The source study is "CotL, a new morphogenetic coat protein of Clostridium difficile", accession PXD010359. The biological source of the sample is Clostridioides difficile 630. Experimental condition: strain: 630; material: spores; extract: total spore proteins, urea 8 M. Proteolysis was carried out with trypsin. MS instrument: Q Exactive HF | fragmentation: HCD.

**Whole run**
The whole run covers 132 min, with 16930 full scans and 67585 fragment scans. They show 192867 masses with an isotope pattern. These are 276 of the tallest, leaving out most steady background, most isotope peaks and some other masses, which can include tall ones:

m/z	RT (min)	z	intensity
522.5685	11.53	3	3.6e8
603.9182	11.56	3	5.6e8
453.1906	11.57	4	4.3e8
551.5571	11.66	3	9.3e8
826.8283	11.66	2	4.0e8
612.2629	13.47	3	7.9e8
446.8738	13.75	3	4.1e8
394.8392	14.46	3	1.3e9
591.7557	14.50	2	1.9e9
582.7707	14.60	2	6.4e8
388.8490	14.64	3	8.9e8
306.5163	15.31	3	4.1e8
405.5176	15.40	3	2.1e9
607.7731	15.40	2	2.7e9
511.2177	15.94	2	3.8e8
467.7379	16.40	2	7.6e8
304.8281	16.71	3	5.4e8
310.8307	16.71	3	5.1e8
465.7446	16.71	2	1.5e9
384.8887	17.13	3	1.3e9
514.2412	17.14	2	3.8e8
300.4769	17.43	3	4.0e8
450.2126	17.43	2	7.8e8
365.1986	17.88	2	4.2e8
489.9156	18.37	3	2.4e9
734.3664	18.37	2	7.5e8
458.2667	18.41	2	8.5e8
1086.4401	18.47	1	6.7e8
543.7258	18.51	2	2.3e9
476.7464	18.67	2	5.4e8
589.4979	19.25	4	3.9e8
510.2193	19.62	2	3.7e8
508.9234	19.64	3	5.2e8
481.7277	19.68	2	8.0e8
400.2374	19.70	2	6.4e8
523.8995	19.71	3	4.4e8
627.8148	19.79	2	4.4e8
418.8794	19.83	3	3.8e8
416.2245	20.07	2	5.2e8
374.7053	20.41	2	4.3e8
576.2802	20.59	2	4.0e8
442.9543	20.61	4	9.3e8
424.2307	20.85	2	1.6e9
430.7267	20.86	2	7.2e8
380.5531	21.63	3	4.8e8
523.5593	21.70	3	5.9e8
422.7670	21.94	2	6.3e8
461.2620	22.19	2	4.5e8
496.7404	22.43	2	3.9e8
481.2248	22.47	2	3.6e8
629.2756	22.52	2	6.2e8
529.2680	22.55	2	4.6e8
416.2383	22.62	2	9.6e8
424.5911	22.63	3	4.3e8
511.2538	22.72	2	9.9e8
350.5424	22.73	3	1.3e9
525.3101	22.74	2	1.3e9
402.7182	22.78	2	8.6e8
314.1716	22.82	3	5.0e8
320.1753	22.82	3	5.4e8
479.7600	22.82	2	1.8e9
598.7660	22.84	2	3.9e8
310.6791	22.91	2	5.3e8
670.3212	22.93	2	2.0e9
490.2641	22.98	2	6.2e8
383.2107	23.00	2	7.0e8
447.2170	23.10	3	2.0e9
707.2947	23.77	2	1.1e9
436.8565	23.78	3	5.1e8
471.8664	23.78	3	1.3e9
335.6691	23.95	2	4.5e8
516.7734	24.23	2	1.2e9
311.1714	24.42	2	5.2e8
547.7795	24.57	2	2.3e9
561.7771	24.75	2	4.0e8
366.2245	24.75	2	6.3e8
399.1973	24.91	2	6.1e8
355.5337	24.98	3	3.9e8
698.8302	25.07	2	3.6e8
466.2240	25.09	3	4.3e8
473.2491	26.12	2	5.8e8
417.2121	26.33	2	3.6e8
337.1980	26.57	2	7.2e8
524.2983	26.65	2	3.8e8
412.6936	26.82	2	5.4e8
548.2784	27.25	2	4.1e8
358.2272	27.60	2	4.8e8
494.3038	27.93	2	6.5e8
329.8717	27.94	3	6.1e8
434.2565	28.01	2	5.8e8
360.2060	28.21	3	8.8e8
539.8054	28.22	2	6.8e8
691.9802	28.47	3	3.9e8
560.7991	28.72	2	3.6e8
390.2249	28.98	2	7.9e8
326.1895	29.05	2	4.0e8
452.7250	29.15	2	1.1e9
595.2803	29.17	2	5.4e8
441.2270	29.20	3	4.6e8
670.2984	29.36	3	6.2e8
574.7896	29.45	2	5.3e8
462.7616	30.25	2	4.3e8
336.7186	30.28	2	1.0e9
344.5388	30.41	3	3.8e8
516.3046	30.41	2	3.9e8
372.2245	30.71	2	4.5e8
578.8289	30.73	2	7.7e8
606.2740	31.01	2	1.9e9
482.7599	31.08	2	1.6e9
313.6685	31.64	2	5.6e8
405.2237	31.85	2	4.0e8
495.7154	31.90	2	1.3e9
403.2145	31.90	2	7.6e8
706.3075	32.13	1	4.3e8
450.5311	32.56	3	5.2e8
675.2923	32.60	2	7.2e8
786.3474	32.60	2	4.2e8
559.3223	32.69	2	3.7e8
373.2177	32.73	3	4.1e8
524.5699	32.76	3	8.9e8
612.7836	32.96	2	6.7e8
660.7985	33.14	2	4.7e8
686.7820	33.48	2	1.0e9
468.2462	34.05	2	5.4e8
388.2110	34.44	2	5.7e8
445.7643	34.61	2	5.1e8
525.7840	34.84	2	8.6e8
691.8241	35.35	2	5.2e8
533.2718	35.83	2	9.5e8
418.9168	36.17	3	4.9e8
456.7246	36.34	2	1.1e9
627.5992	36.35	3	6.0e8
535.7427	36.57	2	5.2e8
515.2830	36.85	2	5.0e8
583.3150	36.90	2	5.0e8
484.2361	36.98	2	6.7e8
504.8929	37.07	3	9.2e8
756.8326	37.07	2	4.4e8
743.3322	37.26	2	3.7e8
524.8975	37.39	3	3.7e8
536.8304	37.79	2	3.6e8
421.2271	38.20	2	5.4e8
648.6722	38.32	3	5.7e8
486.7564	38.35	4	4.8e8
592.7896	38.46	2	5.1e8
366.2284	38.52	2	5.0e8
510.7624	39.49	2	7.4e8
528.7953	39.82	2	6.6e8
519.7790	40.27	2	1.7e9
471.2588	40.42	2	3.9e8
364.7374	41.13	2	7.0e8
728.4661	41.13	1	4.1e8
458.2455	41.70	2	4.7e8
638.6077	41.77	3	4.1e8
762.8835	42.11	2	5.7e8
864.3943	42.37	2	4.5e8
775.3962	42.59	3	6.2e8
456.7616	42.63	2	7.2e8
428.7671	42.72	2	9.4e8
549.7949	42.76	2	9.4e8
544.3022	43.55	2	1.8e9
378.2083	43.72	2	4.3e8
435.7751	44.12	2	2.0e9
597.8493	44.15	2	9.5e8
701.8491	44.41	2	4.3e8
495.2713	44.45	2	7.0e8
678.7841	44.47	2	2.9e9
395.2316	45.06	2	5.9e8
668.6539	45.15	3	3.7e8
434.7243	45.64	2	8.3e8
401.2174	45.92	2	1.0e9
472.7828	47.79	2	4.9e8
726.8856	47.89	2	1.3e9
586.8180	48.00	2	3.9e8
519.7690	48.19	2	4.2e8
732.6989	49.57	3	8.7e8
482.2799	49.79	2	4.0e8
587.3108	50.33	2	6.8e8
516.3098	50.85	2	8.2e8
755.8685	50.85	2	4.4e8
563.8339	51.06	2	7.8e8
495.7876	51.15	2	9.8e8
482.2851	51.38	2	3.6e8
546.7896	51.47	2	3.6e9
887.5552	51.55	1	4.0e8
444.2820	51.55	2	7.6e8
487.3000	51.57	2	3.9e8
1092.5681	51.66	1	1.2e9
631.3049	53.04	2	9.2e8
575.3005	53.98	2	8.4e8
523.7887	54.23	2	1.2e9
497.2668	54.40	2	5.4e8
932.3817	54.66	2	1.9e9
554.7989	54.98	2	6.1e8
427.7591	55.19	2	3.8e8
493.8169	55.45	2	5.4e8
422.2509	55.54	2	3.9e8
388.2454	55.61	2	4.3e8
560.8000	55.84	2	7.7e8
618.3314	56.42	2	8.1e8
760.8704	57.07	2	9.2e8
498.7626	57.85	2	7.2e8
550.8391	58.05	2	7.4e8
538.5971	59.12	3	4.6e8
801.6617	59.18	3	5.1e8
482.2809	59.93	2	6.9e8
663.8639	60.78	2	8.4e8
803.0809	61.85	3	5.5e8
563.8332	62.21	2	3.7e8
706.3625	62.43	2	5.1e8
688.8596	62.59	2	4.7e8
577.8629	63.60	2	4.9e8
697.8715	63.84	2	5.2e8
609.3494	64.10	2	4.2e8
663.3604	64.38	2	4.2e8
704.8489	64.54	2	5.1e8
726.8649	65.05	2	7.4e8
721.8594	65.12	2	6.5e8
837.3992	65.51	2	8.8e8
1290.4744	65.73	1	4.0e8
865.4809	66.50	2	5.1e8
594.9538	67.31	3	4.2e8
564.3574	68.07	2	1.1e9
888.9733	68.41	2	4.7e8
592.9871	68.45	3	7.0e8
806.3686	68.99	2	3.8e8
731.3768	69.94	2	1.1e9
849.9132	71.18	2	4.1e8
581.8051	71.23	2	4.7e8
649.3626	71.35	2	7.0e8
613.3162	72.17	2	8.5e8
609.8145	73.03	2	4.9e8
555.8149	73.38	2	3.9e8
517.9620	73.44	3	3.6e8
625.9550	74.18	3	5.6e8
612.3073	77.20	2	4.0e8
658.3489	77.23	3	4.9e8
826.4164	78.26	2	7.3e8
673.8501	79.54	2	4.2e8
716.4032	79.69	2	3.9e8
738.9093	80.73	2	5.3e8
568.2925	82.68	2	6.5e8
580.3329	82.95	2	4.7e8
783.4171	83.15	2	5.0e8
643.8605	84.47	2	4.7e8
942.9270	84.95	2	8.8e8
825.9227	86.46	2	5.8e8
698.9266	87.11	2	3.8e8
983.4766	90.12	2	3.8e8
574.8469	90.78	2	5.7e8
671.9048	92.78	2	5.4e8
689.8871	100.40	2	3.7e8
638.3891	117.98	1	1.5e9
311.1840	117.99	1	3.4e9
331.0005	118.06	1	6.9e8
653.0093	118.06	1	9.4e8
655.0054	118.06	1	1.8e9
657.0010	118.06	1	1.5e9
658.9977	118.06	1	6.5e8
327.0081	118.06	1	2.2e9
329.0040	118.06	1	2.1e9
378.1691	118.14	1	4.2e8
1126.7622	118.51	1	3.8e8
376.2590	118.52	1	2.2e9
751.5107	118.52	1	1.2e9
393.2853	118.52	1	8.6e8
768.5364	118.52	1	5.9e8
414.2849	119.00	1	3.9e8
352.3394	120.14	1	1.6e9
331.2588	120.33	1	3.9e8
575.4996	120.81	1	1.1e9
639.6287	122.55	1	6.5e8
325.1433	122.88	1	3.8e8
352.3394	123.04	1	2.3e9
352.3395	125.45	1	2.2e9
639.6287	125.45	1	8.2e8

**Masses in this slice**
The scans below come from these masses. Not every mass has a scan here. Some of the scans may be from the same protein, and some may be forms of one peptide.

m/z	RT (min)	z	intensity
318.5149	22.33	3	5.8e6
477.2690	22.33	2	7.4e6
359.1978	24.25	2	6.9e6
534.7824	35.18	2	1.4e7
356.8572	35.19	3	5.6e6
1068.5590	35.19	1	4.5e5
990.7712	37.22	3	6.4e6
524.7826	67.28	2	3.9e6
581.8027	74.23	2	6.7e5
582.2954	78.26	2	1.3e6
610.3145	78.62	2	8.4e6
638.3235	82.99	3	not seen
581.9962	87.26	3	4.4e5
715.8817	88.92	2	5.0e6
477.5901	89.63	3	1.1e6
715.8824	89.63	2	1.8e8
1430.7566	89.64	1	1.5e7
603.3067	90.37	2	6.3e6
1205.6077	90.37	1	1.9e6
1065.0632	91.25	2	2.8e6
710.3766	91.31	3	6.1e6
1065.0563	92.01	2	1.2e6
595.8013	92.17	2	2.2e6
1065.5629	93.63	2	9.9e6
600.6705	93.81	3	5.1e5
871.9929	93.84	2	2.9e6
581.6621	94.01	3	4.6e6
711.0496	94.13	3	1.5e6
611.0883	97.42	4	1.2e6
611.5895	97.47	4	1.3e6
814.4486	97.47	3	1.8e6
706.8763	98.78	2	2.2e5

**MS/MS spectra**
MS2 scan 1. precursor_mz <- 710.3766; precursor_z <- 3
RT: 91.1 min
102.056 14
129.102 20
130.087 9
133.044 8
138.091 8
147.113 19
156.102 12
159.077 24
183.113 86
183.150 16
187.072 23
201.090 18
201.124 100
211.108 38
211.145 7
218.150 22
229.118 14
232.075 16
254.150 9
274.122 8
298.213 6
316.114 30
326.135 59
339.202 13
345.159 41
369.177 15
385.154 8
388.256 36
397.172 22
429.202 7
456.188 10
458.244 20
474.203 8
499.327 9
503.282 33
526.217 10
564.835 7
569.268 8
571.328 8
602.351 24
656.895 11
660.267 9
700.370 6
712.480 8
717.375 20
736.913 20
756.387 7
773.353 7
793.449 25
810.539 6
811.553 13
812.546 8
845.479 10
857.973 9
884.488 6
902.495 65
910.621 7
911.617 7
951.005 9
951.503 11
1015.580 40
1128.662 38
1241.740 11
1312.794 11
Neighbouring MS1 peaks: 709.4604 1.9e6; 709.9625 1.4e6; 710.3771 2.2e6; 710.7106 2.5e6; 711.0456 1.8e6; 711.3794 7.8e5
Top hit: EVDAELC[Carbamidomethyl]AILLGKDVDGLAK
Certainty: confident, 99%
Not ruled out: none close
Identified fragments: 102.056 is a1 | 129.102 is y1-H2O | 130.087 is y1-NH3 | 133.044 is C(cam) immonium | 147.113 is y1 | 159.077 is internal DA-CO | 187.072 is internal DA | 201.124 is a2 | 211.108 is b2-H2O | 218.150 is y2 | 229.118 is b2 | 232.075 is internal C[Carbamidomethyl]A | 274.122 is internal LC[Carbamidomethyl] | 298.213 is internal AIL | 316.114 is internal DAE | 326.135 is b3-H2O | 345.159 is internal LC[Carbamidomethyl]A | 388.256 is y4 | 397.172 is b4-H2O | 458.244 is internal LC[Carbamidomethyl]AI | 474.203 is internal AELC[Carbamidomethyl] | 503.282 is y5 | 526.217 is b5-H2O | 564.835 is y11^2 | 602.351 is y6 | 656.895 is y13^2 | 717.375 is y7 | 736.913 is y14^2 | 793.449 is y15^2 | 845.479 is y8 | 857.973 is y16^2 | 884.488 is y9-H2O | 902.495 is y9 | 951.005 is y18^2 | 951.503 is y18^2+i | 1015.580 is y10 | 1128.662 is y11 | 1241.740 is y12 | 1312.794 is y13

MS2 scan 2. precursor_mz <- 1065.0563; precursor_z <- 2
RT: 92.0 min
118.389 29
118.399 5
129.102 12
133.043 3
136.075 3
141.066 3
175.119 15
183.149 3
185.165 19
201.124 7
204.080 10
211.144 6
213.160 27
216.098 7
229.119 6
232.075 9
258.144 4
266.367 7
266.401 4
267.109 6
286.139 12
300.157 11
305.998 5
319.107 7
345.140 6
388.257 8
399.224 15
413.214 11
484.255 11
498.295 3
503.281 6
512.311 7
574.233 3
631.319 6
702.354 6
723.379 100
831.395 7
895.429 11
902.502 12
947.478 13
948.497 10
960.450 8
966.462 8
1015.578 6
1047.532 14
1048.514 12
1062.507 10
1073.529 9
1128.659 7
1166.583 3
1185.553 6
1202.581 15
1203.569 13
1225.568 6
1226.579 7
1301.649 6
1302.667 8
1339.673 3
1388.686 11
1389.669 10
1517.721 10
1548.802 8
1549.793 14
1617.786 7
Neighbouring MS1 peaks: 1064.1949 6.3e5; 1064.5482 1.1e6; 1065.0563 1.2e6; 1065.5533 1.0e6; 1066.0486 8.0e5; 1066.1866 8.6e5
The same neutral mass as scan 1, in a different charge state. Shared peaks include that scan's b2, y4, y5, y9, y10 and y11.
Top hit: EVDAELC[Carbamidomethyl]AILLGKDVDGLAK
Certainty: probable, 90%
Not ruled out: none close
Identified fragments: 129.102 is y1-H2O | 133.043 is C(cam) immonium | 201.124 is a2 | 229.119 is b2 | 388.257 is y4 | 503.281 is y5 | 902.502 is y9 | 947.478 is b18-H2O^2 | 1015.578 is y10 | 1128.659 is y11

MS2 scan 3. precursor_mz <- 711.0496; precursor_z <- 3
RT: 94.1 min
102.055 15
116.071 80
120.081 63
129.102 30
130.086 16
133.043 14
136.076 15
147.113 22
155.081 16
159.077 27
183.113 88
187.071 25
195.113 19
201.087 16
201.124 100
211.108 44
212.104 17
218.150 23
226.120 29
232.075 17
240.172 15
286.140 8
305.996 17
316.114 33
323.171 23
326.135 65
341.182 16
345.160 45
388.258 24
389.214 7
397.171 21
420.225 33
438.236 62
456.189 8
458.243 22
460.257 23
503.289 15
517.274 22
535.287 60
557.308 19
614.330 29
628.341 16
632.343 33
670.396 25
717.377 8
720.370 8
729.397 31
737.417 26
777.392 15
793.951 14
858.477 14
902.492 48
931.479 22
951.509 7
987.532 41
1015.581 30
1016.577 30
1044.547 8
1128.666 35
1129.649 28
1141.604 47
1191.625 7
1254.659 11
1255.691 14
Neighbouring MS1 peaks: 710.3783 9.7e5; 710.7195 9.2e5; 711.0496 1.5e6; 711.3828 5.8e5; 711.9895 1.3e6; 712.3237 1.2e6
Top hit: EVDAELC[Carbamidomethyl]AILLGKDVDGLAK isolated at M+2
Certainty: probable, 90%
Not ruled out: none close
Identified fragments: 102.055 is a1 | 129.102 is y1-H2O | 130.086 is y1-NH3 | 133.043 is C(cam) immonium | 147.113 is y1 | 201.124 is a2 | 211.108 is b2-H2O | 218.150 is y2 | 286.140 is internal VDA | 316.114 is internal DAE | 326.135 is b3-H2O | 345.160 is internal LC[Carbamidomethyl]A | 388.258 is y4 | 397.171 is b4-H2O | 458.243 is internal LC[Carbamidomethyl]AI | 503.289 is y5 | 717.377 is y7 | 902.492 is y9 | 1015.581 is y10 | 1016.577 is y10+i | 1128.666 is y11

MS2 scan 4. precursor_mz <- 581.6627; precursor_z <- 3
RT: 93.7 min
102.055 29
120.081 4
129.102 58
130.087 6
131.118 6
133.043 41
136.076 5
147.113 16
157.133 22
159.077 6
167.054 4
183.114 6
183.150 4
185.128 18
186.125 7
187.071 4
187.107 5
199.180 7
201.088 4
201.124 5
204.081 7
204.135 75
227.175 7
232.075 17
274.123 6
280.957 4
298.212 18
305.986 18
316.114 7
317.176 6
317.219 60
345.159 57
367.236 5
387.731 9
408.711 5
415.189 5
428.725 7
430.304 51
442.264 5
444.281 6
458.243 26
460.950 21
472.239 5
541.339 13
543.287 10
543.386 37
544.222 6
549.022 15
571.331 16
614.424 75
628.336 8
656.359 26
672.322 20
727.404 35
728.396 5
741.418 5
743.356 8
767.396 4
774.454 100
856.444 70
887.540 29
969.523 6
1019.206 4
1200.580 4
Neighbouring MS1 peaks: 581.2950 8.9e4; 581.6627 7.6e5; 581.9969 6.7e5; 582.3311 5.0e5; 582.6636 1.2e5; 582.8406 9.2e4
Top hit: LAKEVDAELC[Carbamidomethyl]AILLGK
Certainty: confident, 99%
Not ruled out: none close
Identified fragments: 102.055 is E immonium | 129.102 is y1-H2O | 130.087 is y1-NH3 | 133.043 is C(cam) immonium | 147.113 is y1 | 157.133 is a2 | 159.077 is internal DA-CO | 185.128 is b2 | 186.125 is y2-H2O | 187.071 is internal DA | 187.107 is y2-NH3 | 199.180 is internal IL-CO | 201.088 is internal AE | 204.081 is internal C[Carbamidomethyl]A-CO | 204.135 is y2 | 227.175 is internal IL | 232.075 is internal C[Carbamidomethyl]A | 274.123 is internal LC[Carbamidomethyl] | 298.212 is internal AIL | 316.114 is internal DAE | 317.219 is y3 | 345.159 is internal LC[Carbamidomethyl]A | 387.731 is y7^2 | 428.725 is b8^2 | 430.304 is y4 | 442.264 is b4 | 444.281 is y8^2 | 458.243 is internal LC[Carbamidomethyl]AI | 472.239 is internal KEVD | 541.339 is b5 | 543.386 is y5 | 614.424 is y6 | 656.359 is b6 | 727.404 is b7 | 774.454 is y7 | 856.444 is b8 | 887.540 is y8 | 969.523 is b9 | 1200.580 is b11

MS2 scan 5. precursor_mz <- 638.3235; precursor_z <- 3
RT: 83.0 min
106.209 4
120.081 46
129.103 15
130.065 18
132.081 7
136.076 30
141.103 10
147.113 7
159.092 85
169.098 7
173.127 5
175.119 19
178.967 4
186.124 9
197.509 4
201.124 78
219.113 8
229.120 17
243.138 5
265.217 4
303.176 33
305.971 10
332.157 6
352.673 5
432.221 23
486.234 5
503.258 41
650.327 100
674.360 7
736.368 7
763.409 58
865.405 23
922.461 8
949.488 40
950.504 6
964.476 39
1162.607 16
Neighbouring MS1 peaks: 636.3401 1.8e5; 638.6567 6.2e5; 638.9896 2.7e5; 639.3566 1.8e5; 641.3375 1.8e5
Top hit: DLSSYK[Carbamidomethyl]NVWIFAEQR
Certainty: probable, 85%
Not ruled out: none close
Identified fragments: 120.081 is F immonium | 136.076 is Y immonium | 159.092 is W immonium | 175.119 is y1 | 201.124 is a2 | 219.113 is internal FA | 229.120 is b2 | 303.176 is y2 | 432.221 is y3 | 486.234 is y4-NH3 | 503.258 is y4 | 650.327 is y5 | 674.360 is y10^2 | 763.409 is y6 | 865.405 is b7 | 949.488 is y7 | 964.476 is b8 | 1162.607 is y9

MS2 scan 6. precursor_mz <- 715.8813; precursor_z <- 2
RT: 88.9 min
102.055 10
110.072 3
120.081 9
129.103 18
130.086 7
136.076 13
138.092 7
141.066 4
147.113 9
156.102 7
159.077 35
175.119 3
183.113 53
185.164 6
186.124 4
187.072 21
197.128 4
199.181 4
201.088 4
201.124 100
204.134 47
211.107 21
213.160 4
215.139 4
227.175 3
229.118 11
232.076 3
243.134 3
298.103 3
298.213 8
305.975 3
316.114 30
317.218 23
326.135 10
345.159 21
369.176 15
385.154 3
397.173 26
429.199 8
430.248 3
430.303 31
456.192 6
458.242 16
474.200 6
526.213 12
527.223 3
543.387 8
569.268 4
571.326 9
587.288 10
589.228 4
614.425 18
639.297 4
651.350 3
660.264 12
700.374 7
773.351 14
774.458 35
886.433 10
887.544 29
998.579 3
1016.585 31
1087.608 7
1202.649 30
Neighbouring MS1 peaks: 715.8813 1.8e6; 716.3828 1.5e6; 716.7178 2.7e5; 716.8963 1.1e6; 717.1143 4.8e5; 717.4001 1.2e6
Against scan 4, the neutral mass is about 312.22 Da lighter. The peaks in common include that scan's y1, y2, y3, y4, y5, y6, y7 and y8. Moved by the same mass: scan 4's b5 to 229.118 (b2 here).
Top hit: EVDAELC[Carbamidomethyl]AILLGK
Certainty: confident, 99%
Not ruled out: none close
Identified fragments: 102.055 is a1 | 129.103 is y1-H2O | 130.086 is y1-NH3 | 147.113 is y1 | 159.077 is internal DA-CO | 186.124 is y2-H2O | 187.072 is internal DA | 199.181 is internal IL-CO | 201.088 is internal AE | 201.124 is a2 | 204.134 is y2 | 211.107 is b2-H2O | 215.139 is internal EL-CO | 227.175 is internal IL | 229.118 is b2 | 232.076 is internal C[Carbamidomethyl]A | 243.134 is internal EL | 298.103 is internal DAE-H2O | 298.213 is internal AIL | 316.114 is internal DAE | 317.218 is y3 | 326.135 is b3-H2O | 345.159 is internal LC[Carbamidomethyl]A | 397.173 is b4-H2O | 429.199 is internal DAEL | 430.303 is y4 | 458.242 is internal LC[Carbamidomethyl]AI | 474.200 is internal AELC[Carbamidomethyl] | 526.213 is b5-H2O | 543.387 is y5 | 614.425 is y6 | 639.297 is b6-H2O | 774.458 is y7 | 887.544 is y8 | 998.579 is y9-H2O | 1016.585 is y9 | 1087.608 is y10 | 1202.649 is y11

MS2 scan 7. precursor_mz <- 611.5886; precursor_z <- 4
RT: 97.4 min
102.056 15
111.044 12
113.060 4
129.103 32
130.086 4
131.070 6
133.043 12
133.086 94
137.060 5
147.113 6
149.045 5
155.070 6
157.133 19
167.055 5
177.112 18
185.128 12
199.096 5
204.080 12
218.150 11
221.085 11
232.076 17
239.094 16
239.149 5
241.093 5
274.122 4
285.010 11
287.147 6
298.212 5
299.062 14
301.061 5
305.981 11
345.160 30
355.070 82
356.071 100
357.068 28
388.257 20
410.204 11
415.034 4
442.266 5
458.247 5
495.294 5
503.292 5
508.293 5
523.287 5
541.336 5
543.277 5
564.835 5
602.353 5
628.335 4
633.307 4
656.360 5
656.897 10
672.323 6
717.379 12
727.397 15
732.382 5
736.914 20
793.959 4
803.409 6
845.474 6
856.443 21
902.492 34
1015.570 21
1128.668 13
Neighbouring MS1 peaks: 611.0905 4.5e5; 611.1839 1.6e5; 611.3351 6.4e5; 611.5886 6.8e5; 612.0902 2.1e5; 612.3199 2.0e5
Top hit: LAKEVDAELC[Carbamidomethyl]AILLGKDVDGLAK isolated at M+2
Certainty: confident, 99%
Not ruled out: none close
Identified fragments: 102.056 is E immonium | 129.103 is y1-H2O | 130.086 is y1-NH3 | 133.043 is C(cam) immonium | 147.113 is y1 | 157.133 is a2 | 185.128 is b2 | 218.150 is y2 | 298.212 is internal AIL | 345.160 is internal LC[Carbamidomethyl]A | 388.257 is y4 | 442.266 is b4 | 458.247 is internal LC[Carbamidomethyl]AI | 508.293 is y10^2 | 541.336 is b5 | 564.835 is y11^2 | 602.353 is y6 | 656.360 is b6 | 656.897 is y13^2 | 717.379 is y7 | 727.397 is b7 | 736.914 is y14^2 | 845.474 is y8 | 856.443 is b8 | 902.492 is y9 | 1015.570 is y10 | 1128.668 is y11

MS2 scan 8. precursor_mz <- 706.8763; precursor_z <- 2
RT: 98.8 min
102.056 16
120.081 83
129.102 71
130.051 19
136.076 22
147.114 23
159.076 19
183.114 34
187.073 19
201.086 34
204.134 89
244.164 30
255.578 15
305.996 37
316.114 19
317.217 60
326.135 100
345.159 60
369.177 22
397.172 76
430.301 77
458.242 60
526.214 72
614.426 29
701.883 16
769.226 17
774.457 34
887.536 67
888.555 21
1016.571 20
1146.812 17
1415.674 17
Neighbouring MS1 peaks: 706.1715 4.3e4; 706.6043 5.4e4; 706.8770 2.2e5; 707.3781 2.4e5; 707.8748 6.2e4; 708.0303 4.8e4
Relative to scan 6, the neutral mass is about 18.01 Da lighter. Recurring here: that scan's y1, y2, y3, y4, y6, y7, y8 and y9.
Top hit: EVD[Dehydrated]AELC[Carbamidomethyl]AILLGK
Certainty: likely, 65%
Not ruled out: E[Dehydrated]VDAELC[Carbamidomethyl]AILLGK - unlikely, 15%; EVDAE[Dehydrated]LC[Carbamidomethyl]AILLGK - unlikely, 5%
Identified fragments (top candidate): 102.056 is a1 | 129.102 is y1-H2O | 147.114 is y1 | 201.086 is internal AE | 204.134 is y2 | 317.217 is y3 | 326.135 is b3 | 345.159 is internal LC[Carbamidomethyl]A | 369.177 is a4 | 397.172 is b4 | 430.301 is y4 | 458.242 is internal LC[Carbamidomethyl]AI | 526.214 is b5 | 614.426 is y6 | 774.457 is y7 | 887.536 is y8 | 1016.571 is y9

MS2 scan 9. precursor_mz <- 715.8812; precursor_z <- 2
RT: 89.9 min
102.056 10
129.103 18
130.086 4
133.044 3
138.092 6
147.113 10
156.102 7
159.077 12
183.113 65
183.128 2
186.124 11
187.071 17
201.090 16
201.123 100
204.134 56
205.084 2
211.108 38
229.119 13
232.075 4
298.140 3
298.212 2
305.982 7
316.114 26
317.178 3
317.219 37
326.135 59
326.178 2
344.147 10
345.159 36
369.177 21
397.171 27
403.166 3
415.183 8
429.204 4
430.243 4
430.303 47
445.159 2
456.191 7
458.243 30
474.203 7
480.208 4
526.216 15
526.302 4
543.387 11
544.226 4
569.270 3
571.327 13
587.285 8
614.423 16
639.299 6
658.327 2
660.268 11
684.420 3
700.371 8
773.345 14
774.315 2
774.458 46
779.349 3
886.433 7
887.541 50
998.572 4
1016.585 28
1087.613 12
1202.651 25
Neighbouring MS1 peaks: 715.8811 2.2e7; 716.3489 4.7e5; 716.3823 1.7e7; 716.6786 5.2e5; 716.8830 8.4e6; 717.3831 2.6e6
Same precursor as scan 6. Shared peaks include that scan's y4, y5, y6, y7, y8, y9, y10 and y11.
Top hit: EVDAELC[Carbamidomethyl]AILLGK
Certainty: confident, 99%
Not ruled out: none close
Identified fragments: 102.056 is a1 | 129.103 is y1-H2O | 130.086 is y1-NH3 | 133.044 is C(cam) immonium | 147.113 is y1 | 159.077 is internal DA-CO | 186.124 is y2-H2O | 187.071 is internal DA | 201.123 is a2 | 204.134 is y2 | 211.108 is b2-H2O | 229.119 is b2 | 232.075 is internal C[Carbamidomethyl]A | 298.212 is internal AIL | 316.114 is internal DAE | 317.219 is y3 | 326.135 is b3-H2O | 344.147 is b3 | 345.159 is internal LC[Carbamidomethyl]A | 397.171 is b4-H2O | 403.166 is internal ELC[Carbamidomethyl] | 415.183 is b4 | 430.303 is y4 | 458.243 is internal LC[Carbamidomethyl]AI | 474.203 is internal AELC[Carbamidomethyl] | 526.216 is b5-H2O | 543.387 is y5 | 544.226 is b5 | 614.423 is y6 | 639.299 is b6-H2O | 774.458 is y7 | 887.541 is y8 | 998.572 is y9-H2O | 1016.585 is y9 | 1087.613 is y10 | 1202.651 is y11

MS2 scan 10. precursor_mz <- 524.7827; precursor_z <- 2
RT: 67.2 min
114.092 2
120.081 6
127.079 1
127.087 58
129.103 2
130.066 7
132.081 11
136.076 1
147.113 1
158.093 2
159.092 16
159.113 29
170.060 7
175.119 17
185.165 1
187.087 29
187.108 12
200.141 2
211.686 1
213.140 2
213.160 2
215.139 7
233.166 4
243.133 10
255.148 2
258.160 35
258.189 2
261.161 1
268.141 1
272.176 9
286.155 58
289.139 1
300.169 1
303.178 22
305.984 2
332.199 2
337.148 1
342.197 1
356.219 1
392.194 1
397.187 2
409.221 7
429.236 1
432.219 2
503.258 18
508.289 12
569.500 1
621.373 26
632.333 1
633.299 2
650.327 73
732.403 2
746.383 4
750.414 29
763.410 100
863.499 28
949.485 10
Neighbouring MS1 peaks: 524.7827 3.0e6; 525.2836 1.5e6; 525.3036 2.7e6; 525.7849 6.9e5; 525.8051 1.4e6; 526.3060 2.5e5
Compared with scan 5, the neutral mass is about 864.40 Da lighter. The peaks in common include scan 5's y1, y2, y3, y4, y5, y6 and y7.
Top hit: VWIFAEQR
Certainty: confident, 99%
Not ruled out: none close
Identified fragments: 120.081 is F immonium | 158.093 is y1-NH3 | 159.092 is W immonium | 175.119 is y1 | 233.166 is internal IF-CO | 258.160 is a2 | 261.161 is internal IF | 268.141 is b2-H2O | 272.176 is internal WI-CO | 286.155 is b2 | 300.169 is internal WI | 303.178 is y2 | 332.199 is internal IFA | 432.219 is y3 | 503.258 is y4 | 633.299 is y5-NH3 | 650.327 is y5 | 746.383 is b6 | 763.410 is y6 | 949.485 is y7

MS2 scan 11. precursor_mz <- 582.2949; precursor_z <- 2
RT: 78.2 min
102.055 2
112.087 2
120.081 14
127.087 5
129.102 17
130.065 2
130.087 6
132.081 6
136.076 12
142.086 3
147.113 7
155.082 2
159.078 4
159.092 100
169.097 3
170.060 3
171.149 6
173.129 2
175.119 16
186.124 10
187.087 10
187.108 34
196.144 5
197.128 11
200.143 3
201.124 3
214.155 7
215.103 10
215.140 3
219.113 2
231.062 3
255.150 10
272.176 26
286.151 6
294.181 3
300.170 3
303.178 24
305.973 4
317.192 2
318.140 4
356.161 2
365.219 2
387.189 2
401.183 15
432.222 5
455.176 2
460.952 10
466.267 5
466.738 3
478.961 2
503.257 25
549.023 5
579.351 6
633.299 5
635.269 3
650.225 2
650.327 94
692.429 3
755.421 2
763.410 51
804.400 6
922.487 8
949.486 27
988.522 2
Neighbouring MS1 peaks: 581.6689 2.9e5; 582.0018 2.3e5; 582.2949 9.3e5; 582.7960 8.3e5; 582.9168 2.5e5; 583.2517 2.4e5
Relative to scan 10, this peptide measures about 115.02 Da heavier. Shared peaks include scan 10's y1, y2, y3, y4, y5, y6 and y7. Shifted by that mass: that scan's b2 to 401.183 (b3 here).
Top hit: N[Deamidated]VWIFAEQR
Certainty: confident, 98%
Not ruled out: none close
Identified fragments: 102.055 is E immonium | 112.087 is R-NH3 immonium | 120.081 is F immonium | 159.092 is W immonium | 175.119 is y1 | 187.108 is a2 | 215.103 is b2 | 219.113 is internal FA | 272.176 is internal WI-CO | 286.151 is y2-NH3 | 300.170 is internal WI | 303.178 is y2 | 401.183 is b3 | 432.222 is y3 | 466.738 is y7-NH3^2 | 503.257 is y4 | 633.299 is y5-NH3 | 650.327 is y5 | 763.410 is y6 | 949.486 is y7

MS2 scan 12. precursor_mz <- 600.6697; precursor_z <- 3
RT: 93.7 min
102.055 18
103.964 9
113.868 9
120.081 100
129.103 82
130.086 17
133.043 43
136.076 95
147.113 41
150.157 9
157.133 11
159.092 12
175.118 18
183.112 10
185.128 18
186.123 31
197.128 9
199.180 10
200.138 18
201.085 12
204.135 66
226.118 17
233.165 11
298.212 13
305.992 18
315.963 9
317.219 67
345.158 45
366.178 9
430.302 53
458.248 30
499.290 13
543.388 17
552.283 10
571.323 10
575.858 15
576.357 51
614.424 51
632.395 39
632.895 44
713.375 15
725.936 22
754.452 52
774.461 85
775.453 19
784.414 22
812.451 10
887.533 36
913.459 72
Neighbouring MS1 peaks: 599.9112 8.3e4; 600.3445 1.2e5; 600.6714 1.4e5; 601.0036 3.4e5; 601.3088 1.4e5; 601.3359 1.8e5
Relative to scan 4, the neutral mass is about 57.02 Da heavier. The peaks in common include scan 4's y1, y2, y3, y4, y5, y6, y7 and y8. Shifted by that mass: scan 4's b4 to 499.290, b6 to 713.375, b7 to 784.414, b8 to 913.459.
Top hit: LAK[Carbamidomethyl]EVDAELC[Carbamidomethyl]AILLGK
Certainty: possible, 50%
Not ruled out: LAKE[Carbamidomethyl]VDAELC[Carbamidomethyl]AILLGK - unlikely, 10%; [Carbamidomethyl]-LAKEVDAELC[Carbamidomethyl]AILLGK - unlikely, 10%
Identified fragments (top candidate): 102.055 is E immonium | 129.103 is y1-H2O | 130.086 is y1-NH3 | 133.043 is C(cam) immonium | 147.113 is y1 | 157.133 is a2 | 185.128 is b2 | 186.123 is y2-H2O | 204.135 is y2 | 298.212 is internal AIL | 317.219 is y3 | 345.158 is internal LC[Carbamidomethyl]A | 430.302 is y4 | 499.290 is b4 | 543.388 is y5 | 614.424 is y6 | 713.375 is b6 | 774.461 is y7 | 784.414 is b7 | 887.533 is y8 | 913.459 is b8

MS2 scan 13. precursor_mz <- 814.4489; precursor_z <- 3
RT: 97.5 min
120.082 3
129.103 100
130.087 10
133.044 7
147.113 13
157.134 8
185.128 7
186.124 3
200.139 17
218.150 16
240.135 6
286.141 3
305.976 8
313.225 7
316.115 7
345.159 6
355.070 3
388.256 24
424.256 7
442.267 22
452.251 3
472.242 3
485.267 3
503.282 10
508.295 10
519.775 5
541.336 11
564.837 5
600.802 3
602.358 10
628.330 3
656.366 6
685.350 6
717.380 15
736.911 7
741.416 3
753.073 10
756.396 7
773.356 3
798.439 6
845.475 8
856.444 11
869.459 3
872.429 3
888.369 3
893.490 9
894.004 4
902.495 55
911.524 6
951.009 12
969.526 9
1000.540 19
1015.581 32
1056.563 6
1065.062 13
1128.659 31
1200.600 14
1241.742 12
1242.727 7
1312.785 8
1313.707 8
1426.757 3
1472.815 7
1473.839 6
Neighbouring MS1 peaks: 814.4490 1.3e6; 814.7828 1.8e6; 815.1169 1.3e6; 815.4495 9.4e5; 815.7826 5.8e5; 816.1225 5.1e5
Compared with scan 1, this peptide measures about 312.22 Da heavier. Recurring here: scan 1's y9, y10, y11, y11^2, y12, y13, y14^2 and y18^2. Moved by the same mass: that scan's b2 to 541.336 (b5 here).
Top hit: LAKEVDAELC[Carbamidomethyl]AILLGKDVDGLAK
Certainty: confident, 99%
Not ruled out: none close
Identified fragments: 129.103 is y1-H2O | 130.087 is y1-NH3 | 133.044 is C(cam) immonium | 147.113 is y1 | 157.134 is a2 | 185.128 is b2 | 186.124 is internal GK | 200.139 is y2-H2O | 218.150 is y2 | 286.141 is internal VDA | 313.225 is b3 | 316.115 is internal DAE | 345.159 is internal LC[Carbamidomethyl]A | 388.256 is y4 | 424.256 is b4-H2O | 442.267 is b4 | 472.242 is internal KEVD | 485.267 is b9^2 | 503.282 is y5 | 508.295 is y10^2 | 541.336 is b5 | 564.837 is y11^2 | 600.802 is b11^2 | 602.358 is y6 | 656.366 is b6 | 717.380 is y7 | 736.911 is y14^2 | 753.073 is y21^3 | 845.475 is y8 | 856.444 is b8 | 893.490 is y17^2 | 902.495 is y9 | 951.009 is y18^2 | 969.526 is b9 | 1000.540 is y19^2 | 1015.581 is y10 | 1065.062 is y20^2 | 1128.659 is y11 | 1200.600 is b11 | 1241.742 is y12 | 1312.785 is y13 | 1426.757 is b13 | 1472.815 is y14

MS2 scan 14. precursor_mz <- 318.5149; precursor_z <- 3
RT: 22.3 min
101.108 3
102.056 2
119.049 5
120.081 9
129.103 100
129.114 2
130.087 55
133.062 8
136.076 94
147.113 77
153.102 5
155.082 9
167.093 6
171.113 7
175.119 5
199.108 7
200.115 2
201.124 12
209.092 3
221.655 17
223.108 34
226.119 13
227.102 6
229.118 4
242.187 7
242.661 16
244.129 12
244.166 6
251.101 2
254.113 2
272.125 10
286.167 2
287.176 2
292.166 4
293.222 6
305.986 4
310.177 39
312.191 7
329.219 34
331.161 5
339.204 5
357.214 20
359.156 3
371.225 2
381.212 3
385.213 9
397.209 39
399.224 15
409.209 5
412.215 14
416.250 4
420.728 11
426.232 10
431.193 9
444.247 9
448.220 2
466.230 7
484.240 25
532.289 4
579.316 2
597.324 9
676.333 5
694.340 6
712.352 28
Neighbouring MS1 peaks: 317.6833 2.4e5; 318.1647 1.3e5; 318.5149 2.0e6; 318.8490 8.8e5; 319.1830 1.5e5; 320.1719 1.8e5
Top hit: IKDLSSYK
Certainty: confident, 99%
Not ruled out: none close
Identified fragments: 101.108 is K immonium | 129.103 is y1-H2O | 130.087 is y1-NH3 | 136.076 is Y immonium | 147.113 is y1 | 199.108 is y3^2 | 201.124 is internal LS | 223.108 is internal SY-CO | 229.118 is internal DL | 242.187 is b2 | 244.129 is internal KD | 251.101 is internal SY | 292.166 is y2-H2O | 310.177 is y2 | 329.219 is a3 | 339.204 is b3-H2O | 357.214 is b3 | 397.209 is y3 | 412.215 is y7-NH3^2 | 420.728 is y7^2 | 444.247 is internal KDLS | 466.230 is y4-H2O | 484.240 is y4 | 579.316 is y5-H2O | 597.324 is y5 | 694.340 is y6-H2O | 712.352 is y6

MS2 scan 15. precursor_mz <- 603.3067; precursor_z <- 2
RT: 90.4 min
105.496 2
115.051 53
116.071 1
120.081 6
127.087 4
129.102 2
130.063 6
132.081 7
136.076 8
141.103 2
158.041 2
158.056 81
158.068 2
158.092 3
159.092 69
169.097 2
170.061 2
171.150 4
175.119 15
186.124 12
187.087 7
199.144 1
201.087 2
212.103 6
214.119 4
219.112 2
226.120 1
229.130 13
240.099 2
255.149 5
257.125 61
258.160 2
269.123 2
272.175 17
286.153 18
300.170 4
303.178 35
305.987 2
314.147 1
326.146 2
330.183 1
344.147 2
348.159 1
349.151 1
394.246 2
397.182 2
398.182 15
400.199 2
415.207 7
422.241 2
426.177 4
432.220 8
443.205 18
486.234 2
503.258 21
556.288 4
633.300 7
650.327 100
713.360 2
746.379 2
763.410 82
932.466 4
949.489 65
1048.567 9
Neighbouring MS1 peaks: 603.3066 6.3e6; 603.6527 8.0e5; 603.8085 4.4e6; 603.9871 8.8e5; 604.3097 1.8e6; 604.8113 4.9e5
Relative to scan 11, this peptide measures about 42.02 Da heavier. Recurring here: scan 11's y1, y2, y3, y4, y5, y6 and y7. Shifted by that mass: that scan's b2 to 257.125, b3 to 443.205.
Top hit: [Carbamyl]-NVWIFAEQR
Certainty: probable, 90%
Not ruled out: none close
Identified fragments: 120.081 is F immonium | 130.063 is a1 | 158.056 is b1 | 158.092 is y1-NH3 | 159.092 is W immonium | 175.119 is y1 | 201.087 is internal AE | 219.112 is internal FA | 229.130 is a2 | 240.099 is b2-NH3 | 257.125 is b2 | 272.175 is internal WI-CO | 286.153 is y2-NH3 | 300.170 is internal WI | 303.178 is y2 | 348.159 is internal FAE | 415.207 is a3 | 426.177 is b3-NH3 | 432.220 is y3 | 443.205 is b3 | 486.234 is y4-NH3 | 503.258 is y4 | 556.288 is b4 | 633.300 is y5-NH3 | 650.327 is y5 | 746.379 is y6-NH3 | 763.410 is y6 | 932.466 is y7-NH3 | 949.489 is y7 | 1048.567 is y8

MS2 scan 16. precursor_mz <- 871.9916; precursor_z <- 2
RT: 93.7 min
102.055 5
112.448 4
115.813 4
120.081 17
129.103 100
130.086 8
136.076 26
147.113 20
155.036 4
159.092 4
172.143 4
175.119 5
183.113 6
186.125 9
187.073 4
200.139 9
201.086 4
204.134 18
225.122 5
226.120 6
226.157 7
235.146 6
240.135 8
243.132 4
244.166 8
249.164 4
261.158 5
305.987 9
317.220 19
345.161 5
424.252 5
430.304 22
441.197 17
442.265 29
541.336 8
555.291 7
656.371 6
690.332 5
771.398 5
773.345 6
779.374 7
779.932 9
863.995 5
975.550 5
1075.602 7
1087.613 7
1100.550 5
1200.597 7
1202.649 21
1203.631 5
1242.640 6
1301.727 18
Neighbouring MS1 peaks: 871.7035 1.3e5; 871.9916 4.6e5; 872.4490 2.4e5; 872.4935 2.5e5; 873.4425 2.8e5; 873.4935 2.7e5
The same neutral mass as scan 4, at another charge and at about the same time. Recurring here: scan 4's b4, b5, b6, b11, y1, y2, y3 and y4.
Top hit: LAKEVDAELC[Carbamidomethyl]AILLGK
Certainty: confident, 99%
Not ruled out: none close
Identified fragments: 102.055 is E immonium | 129.103 is y1-H2O | 130.086 is y1-NH3 | 147.113 is y1 | 186.125 is y2-H2O | 204.134 is y2 | 317.220 is y3 | 345.161 is internal LC[Carbamidomethyl]A | 424.252 is b4-H2O | 430.304 is y4 | 442.265 is b4 | 541.336 is b5 | 656.371 is b6 | 779.932 is y14^2 | 1087.613 is y10 | 1200.597 is b11 | 1202.649 is y11 | 1301.727 is y12

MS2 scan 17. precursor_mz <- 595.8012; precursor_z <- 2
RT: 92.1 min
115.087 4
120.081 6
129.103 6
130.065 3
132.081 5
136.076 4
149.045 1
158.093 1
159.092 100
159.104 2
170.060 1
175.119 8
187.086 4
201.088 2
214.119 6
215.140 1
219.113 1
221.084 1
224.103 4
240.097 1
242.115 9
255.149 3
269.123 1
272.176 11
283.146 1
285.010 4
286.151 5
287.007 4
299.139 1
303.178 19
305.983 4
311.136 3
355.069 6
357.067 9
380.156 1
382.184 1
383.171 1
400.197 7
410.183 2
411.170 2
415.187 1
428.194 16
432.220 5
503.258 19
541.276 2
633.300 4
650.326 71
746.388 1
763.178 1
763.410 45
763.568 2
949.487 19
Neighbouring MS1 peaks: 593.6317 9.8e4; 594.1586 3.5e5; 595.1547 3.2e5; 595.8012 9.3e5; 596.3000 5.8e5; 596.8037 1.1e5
Against scan 15, this peptide measures about 15.01 Da lighter. The peaks in common include that scan's y1, y2, y3, y4, y5, y6 and y7. Moved by the same mass: that scan's b2 to 242.115, b3 to 428.194, b4 to 541.276.
Top hit: [Formyl]-NVWIFAEQR
Certainty: probable, 85%
Not ruled out: none close
Identified fragments: 120.081 is F immonium | 158.093 is y1-NH3 | 159.092 is W immonium | 175.119 is y1 | 201.088 is internal AE | 214.119 is a2 | 219.113 is internal FA | 224.103 is b2-H2O | 242.115 is b2 | 286.151 is y2-NH3 | 303.178 is y2 | 400.197 is a3 | 410.183 is b3-H2O | 411.170 is b3-NH3 | 428.194 is b3 | 432.220 is y3 | 503.258 is y4 | 541.276 is b4 | 633.300 is y5-NH3 | 650.326 is y5 | 746.388 is y6-NH3 | 763.410 is y6 | 949.487 is y7

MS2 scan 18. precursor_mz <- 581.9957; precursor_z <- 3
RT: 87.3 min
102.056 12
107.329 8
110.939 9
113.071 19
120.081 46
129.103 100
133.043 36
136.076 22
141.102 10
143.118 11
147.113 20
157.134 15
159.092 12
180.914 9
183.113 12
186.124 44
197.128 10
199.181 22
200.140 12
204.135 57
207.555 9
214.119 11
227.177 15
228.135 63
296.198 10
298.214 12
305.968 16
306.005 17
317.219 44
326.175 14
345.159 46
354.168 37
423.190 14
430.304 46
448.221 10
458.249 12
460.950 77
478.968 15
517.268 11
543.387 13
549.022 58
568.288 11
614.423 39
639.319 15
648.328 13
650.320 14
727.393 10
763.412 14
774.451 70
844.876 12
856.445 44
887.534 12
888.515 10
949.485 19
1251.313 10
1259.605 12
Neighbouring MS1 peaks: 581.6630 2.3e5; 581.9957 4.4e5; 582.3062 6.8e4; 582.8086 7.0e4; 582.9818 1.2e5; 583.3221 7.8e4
Top hit: LAKEVDAELC[Carbamidomethyl]AILLGK isolated at M+1
Certainty: confident, 99%
Not ruled out: none close
Identified fragments: 102.056 is E immonium | 129.103 is y1-H2O | 133.043 is C(cam) immonium | 147.113 is y1 | 157.134 is a2 | 186.124 is y2-H2O | 204.135 is y2 | 296.198 is b3-NH3 | 298.214 is internal AIL | 317.219 is y3 | 345.159 is internal LC[Carbamidomethyl]A | 430.304 is y4 | 543.387 is y5 | 614.423 is y6 | 648.328 is b12-H2O^2 | 727.393 is b7 | 774.451 is y7 | 856.445 is b8 | 887.534 is y8

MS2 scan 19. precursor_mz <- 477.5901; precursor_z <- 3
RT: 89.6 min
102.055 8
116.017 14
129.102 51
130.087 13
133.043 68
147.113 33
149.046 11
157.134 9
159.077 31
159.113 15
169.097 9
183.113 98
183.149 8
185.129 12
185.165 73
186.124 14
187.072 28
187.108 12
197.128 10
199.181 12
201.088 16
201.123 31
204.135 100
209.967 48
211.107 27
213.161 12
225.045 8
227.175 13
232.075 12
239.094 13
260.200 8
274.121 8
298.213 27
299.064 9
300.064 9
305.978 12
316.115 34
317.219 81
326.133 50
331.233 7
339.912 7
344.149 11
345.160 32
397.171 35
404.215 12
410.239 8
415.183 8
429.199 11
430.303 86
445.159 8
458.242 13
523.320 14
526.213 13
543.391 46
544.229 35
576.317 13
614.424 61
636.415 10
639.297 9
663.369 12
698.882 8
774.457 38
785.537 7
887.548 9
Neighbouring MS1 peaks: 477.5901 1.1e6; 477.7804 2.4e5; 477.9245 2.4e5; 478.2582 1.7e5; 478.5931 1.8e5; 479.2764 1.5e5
The same neutral mass as scan 6, in a different charge state. Recurring here: scan 6's y1, y2, y3, y4, y5, y6, y7 and y8.
Top hit: EVDAELC[Carbamidomethyl]AILLGK
Certainty: confident, 99%
Not ruled out: none close
Identified fragments: 102.055 is a1 | 129.102 is y1-H2O | 130.087 is y1-NH3 | 133.043 is C(cam) immonium | 147.113 is y1 | 157.134 is internal AI-CO | 159.077 is internal DA-CO | 159.113 is y3^2 | 185.129 is internal AI | 186.124 is y2-H2O | 187.072 is internal DA | 187.108 is y2-NH3 | 199.181 is internal IL-CO | 201.088 is internal AE | 201.123 is a2 | 204.135 is y2 | 211.107 is b2-H2O | 227.175 is internal IL | 232.075 is internal C[Carbamidomethyl]A | 274.121 is internal LC[Carbamidomethyl] | 298.213 is internal AIL | 316.115 is internal DAE | 317.219 is y3 | 326.133 is b3-H2O | 344.149 is b3 | 345.160 is internal LC[Carbamidomethyl]A | 397.171 is b4-H2O | 415.183 is b4 | 429.199 is internal DAEL | 430.303 is y4 | 458.242 is internal LC[Carbamidomethyl]AI | 526.213 is b5-H2O | 543.391 is y5 | 544.229 is b5 | 614.424 is y6 | 639.297 is b6-H2O | 774.457 is y7 | 887.548 is y8

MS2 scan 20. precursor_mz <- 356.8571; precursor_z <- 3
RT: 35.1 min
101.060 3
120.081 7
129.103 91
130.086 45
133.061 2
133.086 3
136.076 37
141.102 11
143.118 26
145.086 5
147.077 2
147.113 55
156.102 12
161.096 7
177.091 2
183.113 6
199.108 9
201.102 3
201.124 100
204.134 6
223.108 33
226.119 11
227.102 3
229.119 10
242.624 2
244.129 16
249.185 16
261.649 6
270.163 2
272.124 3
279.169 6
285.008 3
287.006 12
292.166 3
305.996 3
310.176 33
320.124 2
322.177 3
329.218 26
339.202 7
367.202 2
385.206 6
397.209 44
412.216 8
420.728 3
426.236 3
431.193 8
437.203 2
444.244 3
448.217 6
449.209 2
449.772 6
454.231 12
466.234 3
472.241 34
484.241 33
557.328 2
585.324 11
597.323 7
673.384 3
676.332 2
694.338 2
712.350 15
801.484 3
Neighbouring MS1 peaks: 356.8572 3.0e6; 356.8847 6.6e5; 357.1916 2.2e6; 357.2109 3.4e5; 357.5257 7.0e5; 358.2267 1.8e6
Against scan 14, this peptide measures about 115.03 Da heavier. The peaks in common include scan 14's y1, y2, y3, y3^2, y4, y5, y6 and y7^2. Shifted by that mass: that scan's b3 to 472.241 (b4 here).
Top hit: DIKDLSSYK
Certainty: confident, 99%
Not ruled out: none close
Identified fragments: 129.103 is y1-H2O | 130.086 is y1-NH3 | 136.076 is Y immonium | 147.077 is y2-NH3^2 | 147.113 is y1 | 199.108 is y3^2 | 201.124 is a2 | 229.119 is b2 | 242.624 is y4^2 | 244.129 is internal KD | 292.166 is y2-H2O | 310.176 is y2 | 329.218 is a3 | 339.202 is b3-H2O | 397.209 is y3 | 412.216 is y7-NH3^2 | 420.728 is y7^2 | 444.244 is a4 | 454.231 is b4-H2O | 466.234 is y4-H2O | 472.241 is b4 | 484.241 is y4 | 557.328 is a5 | 585.324 is b5 | 597.323 is y5 | 694.338 is y6-H2O | 712.350 is y6

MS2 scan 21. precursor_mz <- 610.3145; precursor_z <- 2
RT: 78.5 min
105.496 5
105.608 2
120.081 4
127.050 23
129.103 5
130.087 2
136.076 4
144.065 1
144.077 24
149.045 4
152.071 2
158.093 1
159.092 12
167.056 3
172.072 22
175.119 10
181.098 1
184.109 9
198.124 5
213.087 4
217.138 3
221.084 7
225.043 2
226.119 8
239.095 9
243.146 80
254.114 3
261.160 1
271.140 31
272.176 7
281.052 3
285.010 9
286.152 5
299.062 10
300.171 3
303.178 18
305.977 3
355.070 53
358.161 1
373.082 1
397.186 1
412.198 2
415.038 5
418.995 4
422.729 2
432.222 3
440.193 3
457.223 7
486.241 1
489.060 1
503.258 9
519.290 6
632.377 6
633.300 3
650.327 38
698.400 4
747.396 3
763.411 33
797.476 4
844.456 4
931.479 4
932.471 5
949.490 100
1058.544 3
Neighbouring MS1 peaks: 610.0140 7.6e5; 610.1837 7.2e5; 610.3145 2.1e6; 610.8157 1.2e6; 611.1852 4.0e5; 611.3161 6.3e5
Compared with scan 15, the neutral mass is about 14.02 Da heavier. The peaks in common include that scan's y1, y2, y3, y4, y5, y6 and y7. Moved by the same mass: that scan's b1 to 172.072, b2 to 271.140, b3 to 457.223.
Top hit: [Carbamidomethyl]-NVWIFAEQR
Certainty: probable, 85%
Not ruled out: none close
Identified fragments: 120.081 is F immonium | 144.077 is a1 | 158.093 is y1-NH3 | 159.092 is W immonium | 172.072 is b1 | 175.119 is y1 | 243.146 is a2 | 254.114 is b2-NH3 | 261.160 is internal IF | 271.140 is b2 | 272.176 is internal WI-CO | 286.152 is y2-NH3 | 300.171 is internal WI | 303.178 is y2 | 432.222 is y3 | 440.193 is b3-NH3 | 457.223 is b3 | 503.258 is y4 | 633.300 is y5-NH3 | 650.327 is y5 | 763.411 is y6 | 931.479 is y7-H2O | 932.471 is y7-NH3 | 949.490 is y7

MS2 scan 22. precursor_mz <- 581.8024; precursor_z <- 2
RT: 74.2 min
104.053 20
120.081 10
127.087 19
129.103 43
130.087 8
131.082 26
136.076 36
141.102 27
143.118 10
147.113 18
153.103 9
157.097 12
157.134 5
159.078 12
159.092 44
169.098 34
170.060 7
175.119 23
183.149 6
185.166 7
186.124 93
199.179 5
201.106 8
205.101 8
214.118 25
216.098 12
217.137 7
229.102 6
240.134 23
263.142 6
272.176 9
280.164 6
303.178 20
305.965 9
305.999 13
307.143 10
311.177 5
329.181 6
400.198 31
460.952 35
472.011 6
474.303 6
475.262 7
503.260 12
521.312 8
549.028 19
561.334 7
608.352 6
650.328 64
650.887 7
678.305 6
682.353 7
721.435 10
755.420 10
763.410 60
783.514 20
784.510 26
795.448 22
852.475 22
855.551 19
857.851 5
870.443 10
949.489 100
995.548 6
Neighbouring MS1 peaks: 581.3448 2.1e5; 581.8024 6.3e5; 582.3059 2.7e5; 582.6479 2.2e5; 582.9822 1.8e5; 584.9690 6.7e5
Against scan 21, this peptide measures about 57.02 Da lighter. Recurring here: that scan's y1, y2, y4, y5, y6 and y7. Shifted by that mass: scan 21's b2 to 214.118, b3 to 400.198.
Top hit: NVWIFAEQR
Certainty: confident, 99%
Not ruled out: none close
Identified fragments: 120.081 is F immonium | 159.092 is W immonium | 175.119 is y1 | 186.124 is a2 | 214.118 is b2 | 303.178 is y2 | 400.198 is b3 | 503.260 is y4 | 650.328 is y5 | 763.410 is y6 | 949.489 is y7

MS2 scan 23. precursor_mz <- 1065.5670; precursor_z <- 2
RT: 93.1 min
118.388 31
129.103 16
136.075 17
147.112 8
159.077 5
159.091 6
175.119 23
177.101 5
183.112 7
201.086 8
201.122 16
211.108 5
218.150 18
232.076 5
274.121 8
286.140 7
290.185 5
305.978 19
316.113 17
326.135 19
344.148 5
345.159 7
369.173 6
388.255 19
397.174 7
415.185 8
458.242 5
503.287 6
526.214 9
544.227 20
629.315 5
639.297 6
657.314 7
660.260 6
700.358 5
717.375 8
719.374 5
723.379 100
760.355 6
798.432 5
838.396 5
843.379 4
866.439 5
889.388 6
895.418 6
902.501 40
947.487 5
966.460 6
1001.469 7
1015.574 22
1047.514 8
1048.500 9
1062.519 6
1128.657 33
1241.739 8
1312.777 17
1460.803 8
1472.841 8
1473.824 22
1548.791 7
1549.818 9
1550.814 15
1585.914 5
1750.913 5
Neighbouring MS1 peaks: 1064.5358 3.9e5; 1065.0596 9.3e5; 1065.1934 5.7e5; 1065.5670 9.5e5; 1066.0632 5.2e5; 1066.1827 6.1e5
Top hit: EVDAELC[Carbamidomethyl]AILLGKDVDGLAK isolated at M+1
Certainty: confident, 99%
Not ruled out: none close
Identified fragments: 129.103 is y1-H2O | 147.112 is y1 | 201.086 is internal AE | 201.122 is a2 | 211.108 is b2-H2O | 218.150 is y2 | 232.076 is internal C[Carbamidomethyl]A | 274.121 is internal LC[Carbamidomethyl] | 286.140 is internal VDA | 316.113 is internal DAE | 326.135 is b3-H2O | 344.148 is b3 | 345.159 is internal LC[Carbamidomethyl]A | 388.255 is y4 | 397.174 is b4-H2O | 415.185 is b4 | 458.242 is internal LC[Carbamidomethyl]AI | 503.287 is y5 | 526.214 is b5-H2O | 544.227 is b5 | 629.315 is a6 | 639.297 is b6-H2O | 657.314 is b6 | 700.358 is y7-NH3 | 717.375 is y7 | 902.501 is y9 | 947.487 is b18-H2O^2 | 1001.469 is b9 | 1015.574 is y10 | 1128.657 is y11 | 1241.739 is y12 | 1312.777 is y13 | 1472.841 is y14 | 1585.914 is y15

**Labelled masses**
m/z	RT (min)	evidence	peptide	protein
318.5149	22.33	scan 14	IKDLSSYK	etfA1
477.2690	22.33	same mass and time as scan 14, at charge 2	IKDLSSYK	etfA1
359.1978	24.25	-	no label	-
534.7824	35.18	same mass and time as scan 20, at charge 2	DIKDLSSYK	etfA1
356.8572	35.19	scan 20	DIKDLSSYK	etfA1
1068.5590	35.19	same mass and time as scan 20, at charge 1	DIKDLSSYK	etfA1
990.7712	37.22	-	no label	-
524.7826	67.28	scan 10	VWIFAEQR	etfA1
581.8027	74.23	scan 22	NVWIFAEQR	etfA1
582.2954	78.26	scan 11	N[Deamidated]VWIFAEQR	etfA1
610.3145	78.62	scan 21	[Carbamidomethyl]-NVWIFAEQR	etfA1
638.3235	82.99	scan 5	DLSSYK[Carbamidomethyl]NVWIFAEQR	etfA1
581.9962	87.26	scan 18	LAKEVDAELC[Carbamidomethyl]AILLGK isolated at M+1	etfA1
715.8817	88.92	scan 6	EVDAELC[Carbamidomethyl]AILLGK	etfA1
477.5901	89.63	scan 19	EVDAELC[Carbamidomethyl]AILLGK	etfA1
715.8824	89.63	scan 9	EVDAELC[Carbamidomethyl]AILLGK	etfA1
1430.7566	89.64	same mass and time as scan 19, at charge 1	EVDAELC[Carbamidomethyl]AILLGK	etfA1
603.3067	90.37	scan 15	[Carbamyl]-NVWIFAEQR	etfA1
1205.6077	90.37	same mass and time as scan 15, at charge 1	[Carbamyl]-NVWIFAEQR	etfA1
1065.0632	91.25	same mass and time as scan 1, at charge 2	EVDAELC[Carbamidomethyl]AILLGKDVDGLAK	etfA1
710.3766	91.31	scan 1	EVDAELC[Carbamidomethyl]AILLGKDVDGLAK	etfA1
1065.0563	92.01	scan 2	EVDAELC[Carbamidomethyl]AILLGKDVDGLAK	etfA1
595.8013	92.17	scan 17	[Formyl]-NVWIFAEQR	etfA1
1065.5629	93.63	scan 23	EVDAELC[Carbamidomethyl]AILLGKDVDGLAK isolated at M+1	etfA1
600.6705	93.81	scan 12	LAK[Carbamidomethyl]EVDAELC[Carbamidomethyl]AILLGK (uncertain)	etfA1, if the peptide is right
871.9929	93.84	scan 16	LAKEVDAELC[Carbamidomethyl]AILLGK	etfA1
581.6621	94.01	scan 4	LAKEVDAELC[Carbamidomethyl]AILLGK	etfA1
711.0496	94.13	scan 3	EVDAELC[Carbamidomethyl]AILLGKDVDGLAK isolated at M+2	etfA1
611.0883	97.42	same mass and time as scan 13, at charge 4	LAKEVDAELC[Carbamidomethyl]AILLGKDVDGLAK	etfA1
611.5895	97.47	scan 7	LAKEVDAELC[Carbamidomethyl]AILLGKDVDGLAK isolated at M+2	etfA1
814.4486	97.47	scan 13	LAKEVDAELC[Carbamidomethyl]AILLGKDVDGLAK	etfA1
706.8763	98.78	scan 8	EVD[Dehydrated]AELC[Carbamidomethyl]AILLGK (site uncertain)	etfA1

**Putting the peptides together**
- Scans 1, 2, 3, 4, 5, 6, 7, 8, 9, 10, 11, 13, 14, 15, 16, 17, 18, 19, 20, 21, 22 and 23: 9 peptides of Alpha-subunit of electron transfer flavoprotein (etfA1, Q188I8). These scans cover residues 3-20 and 38-60 of its 345 residues. Scan 12 may belong here too.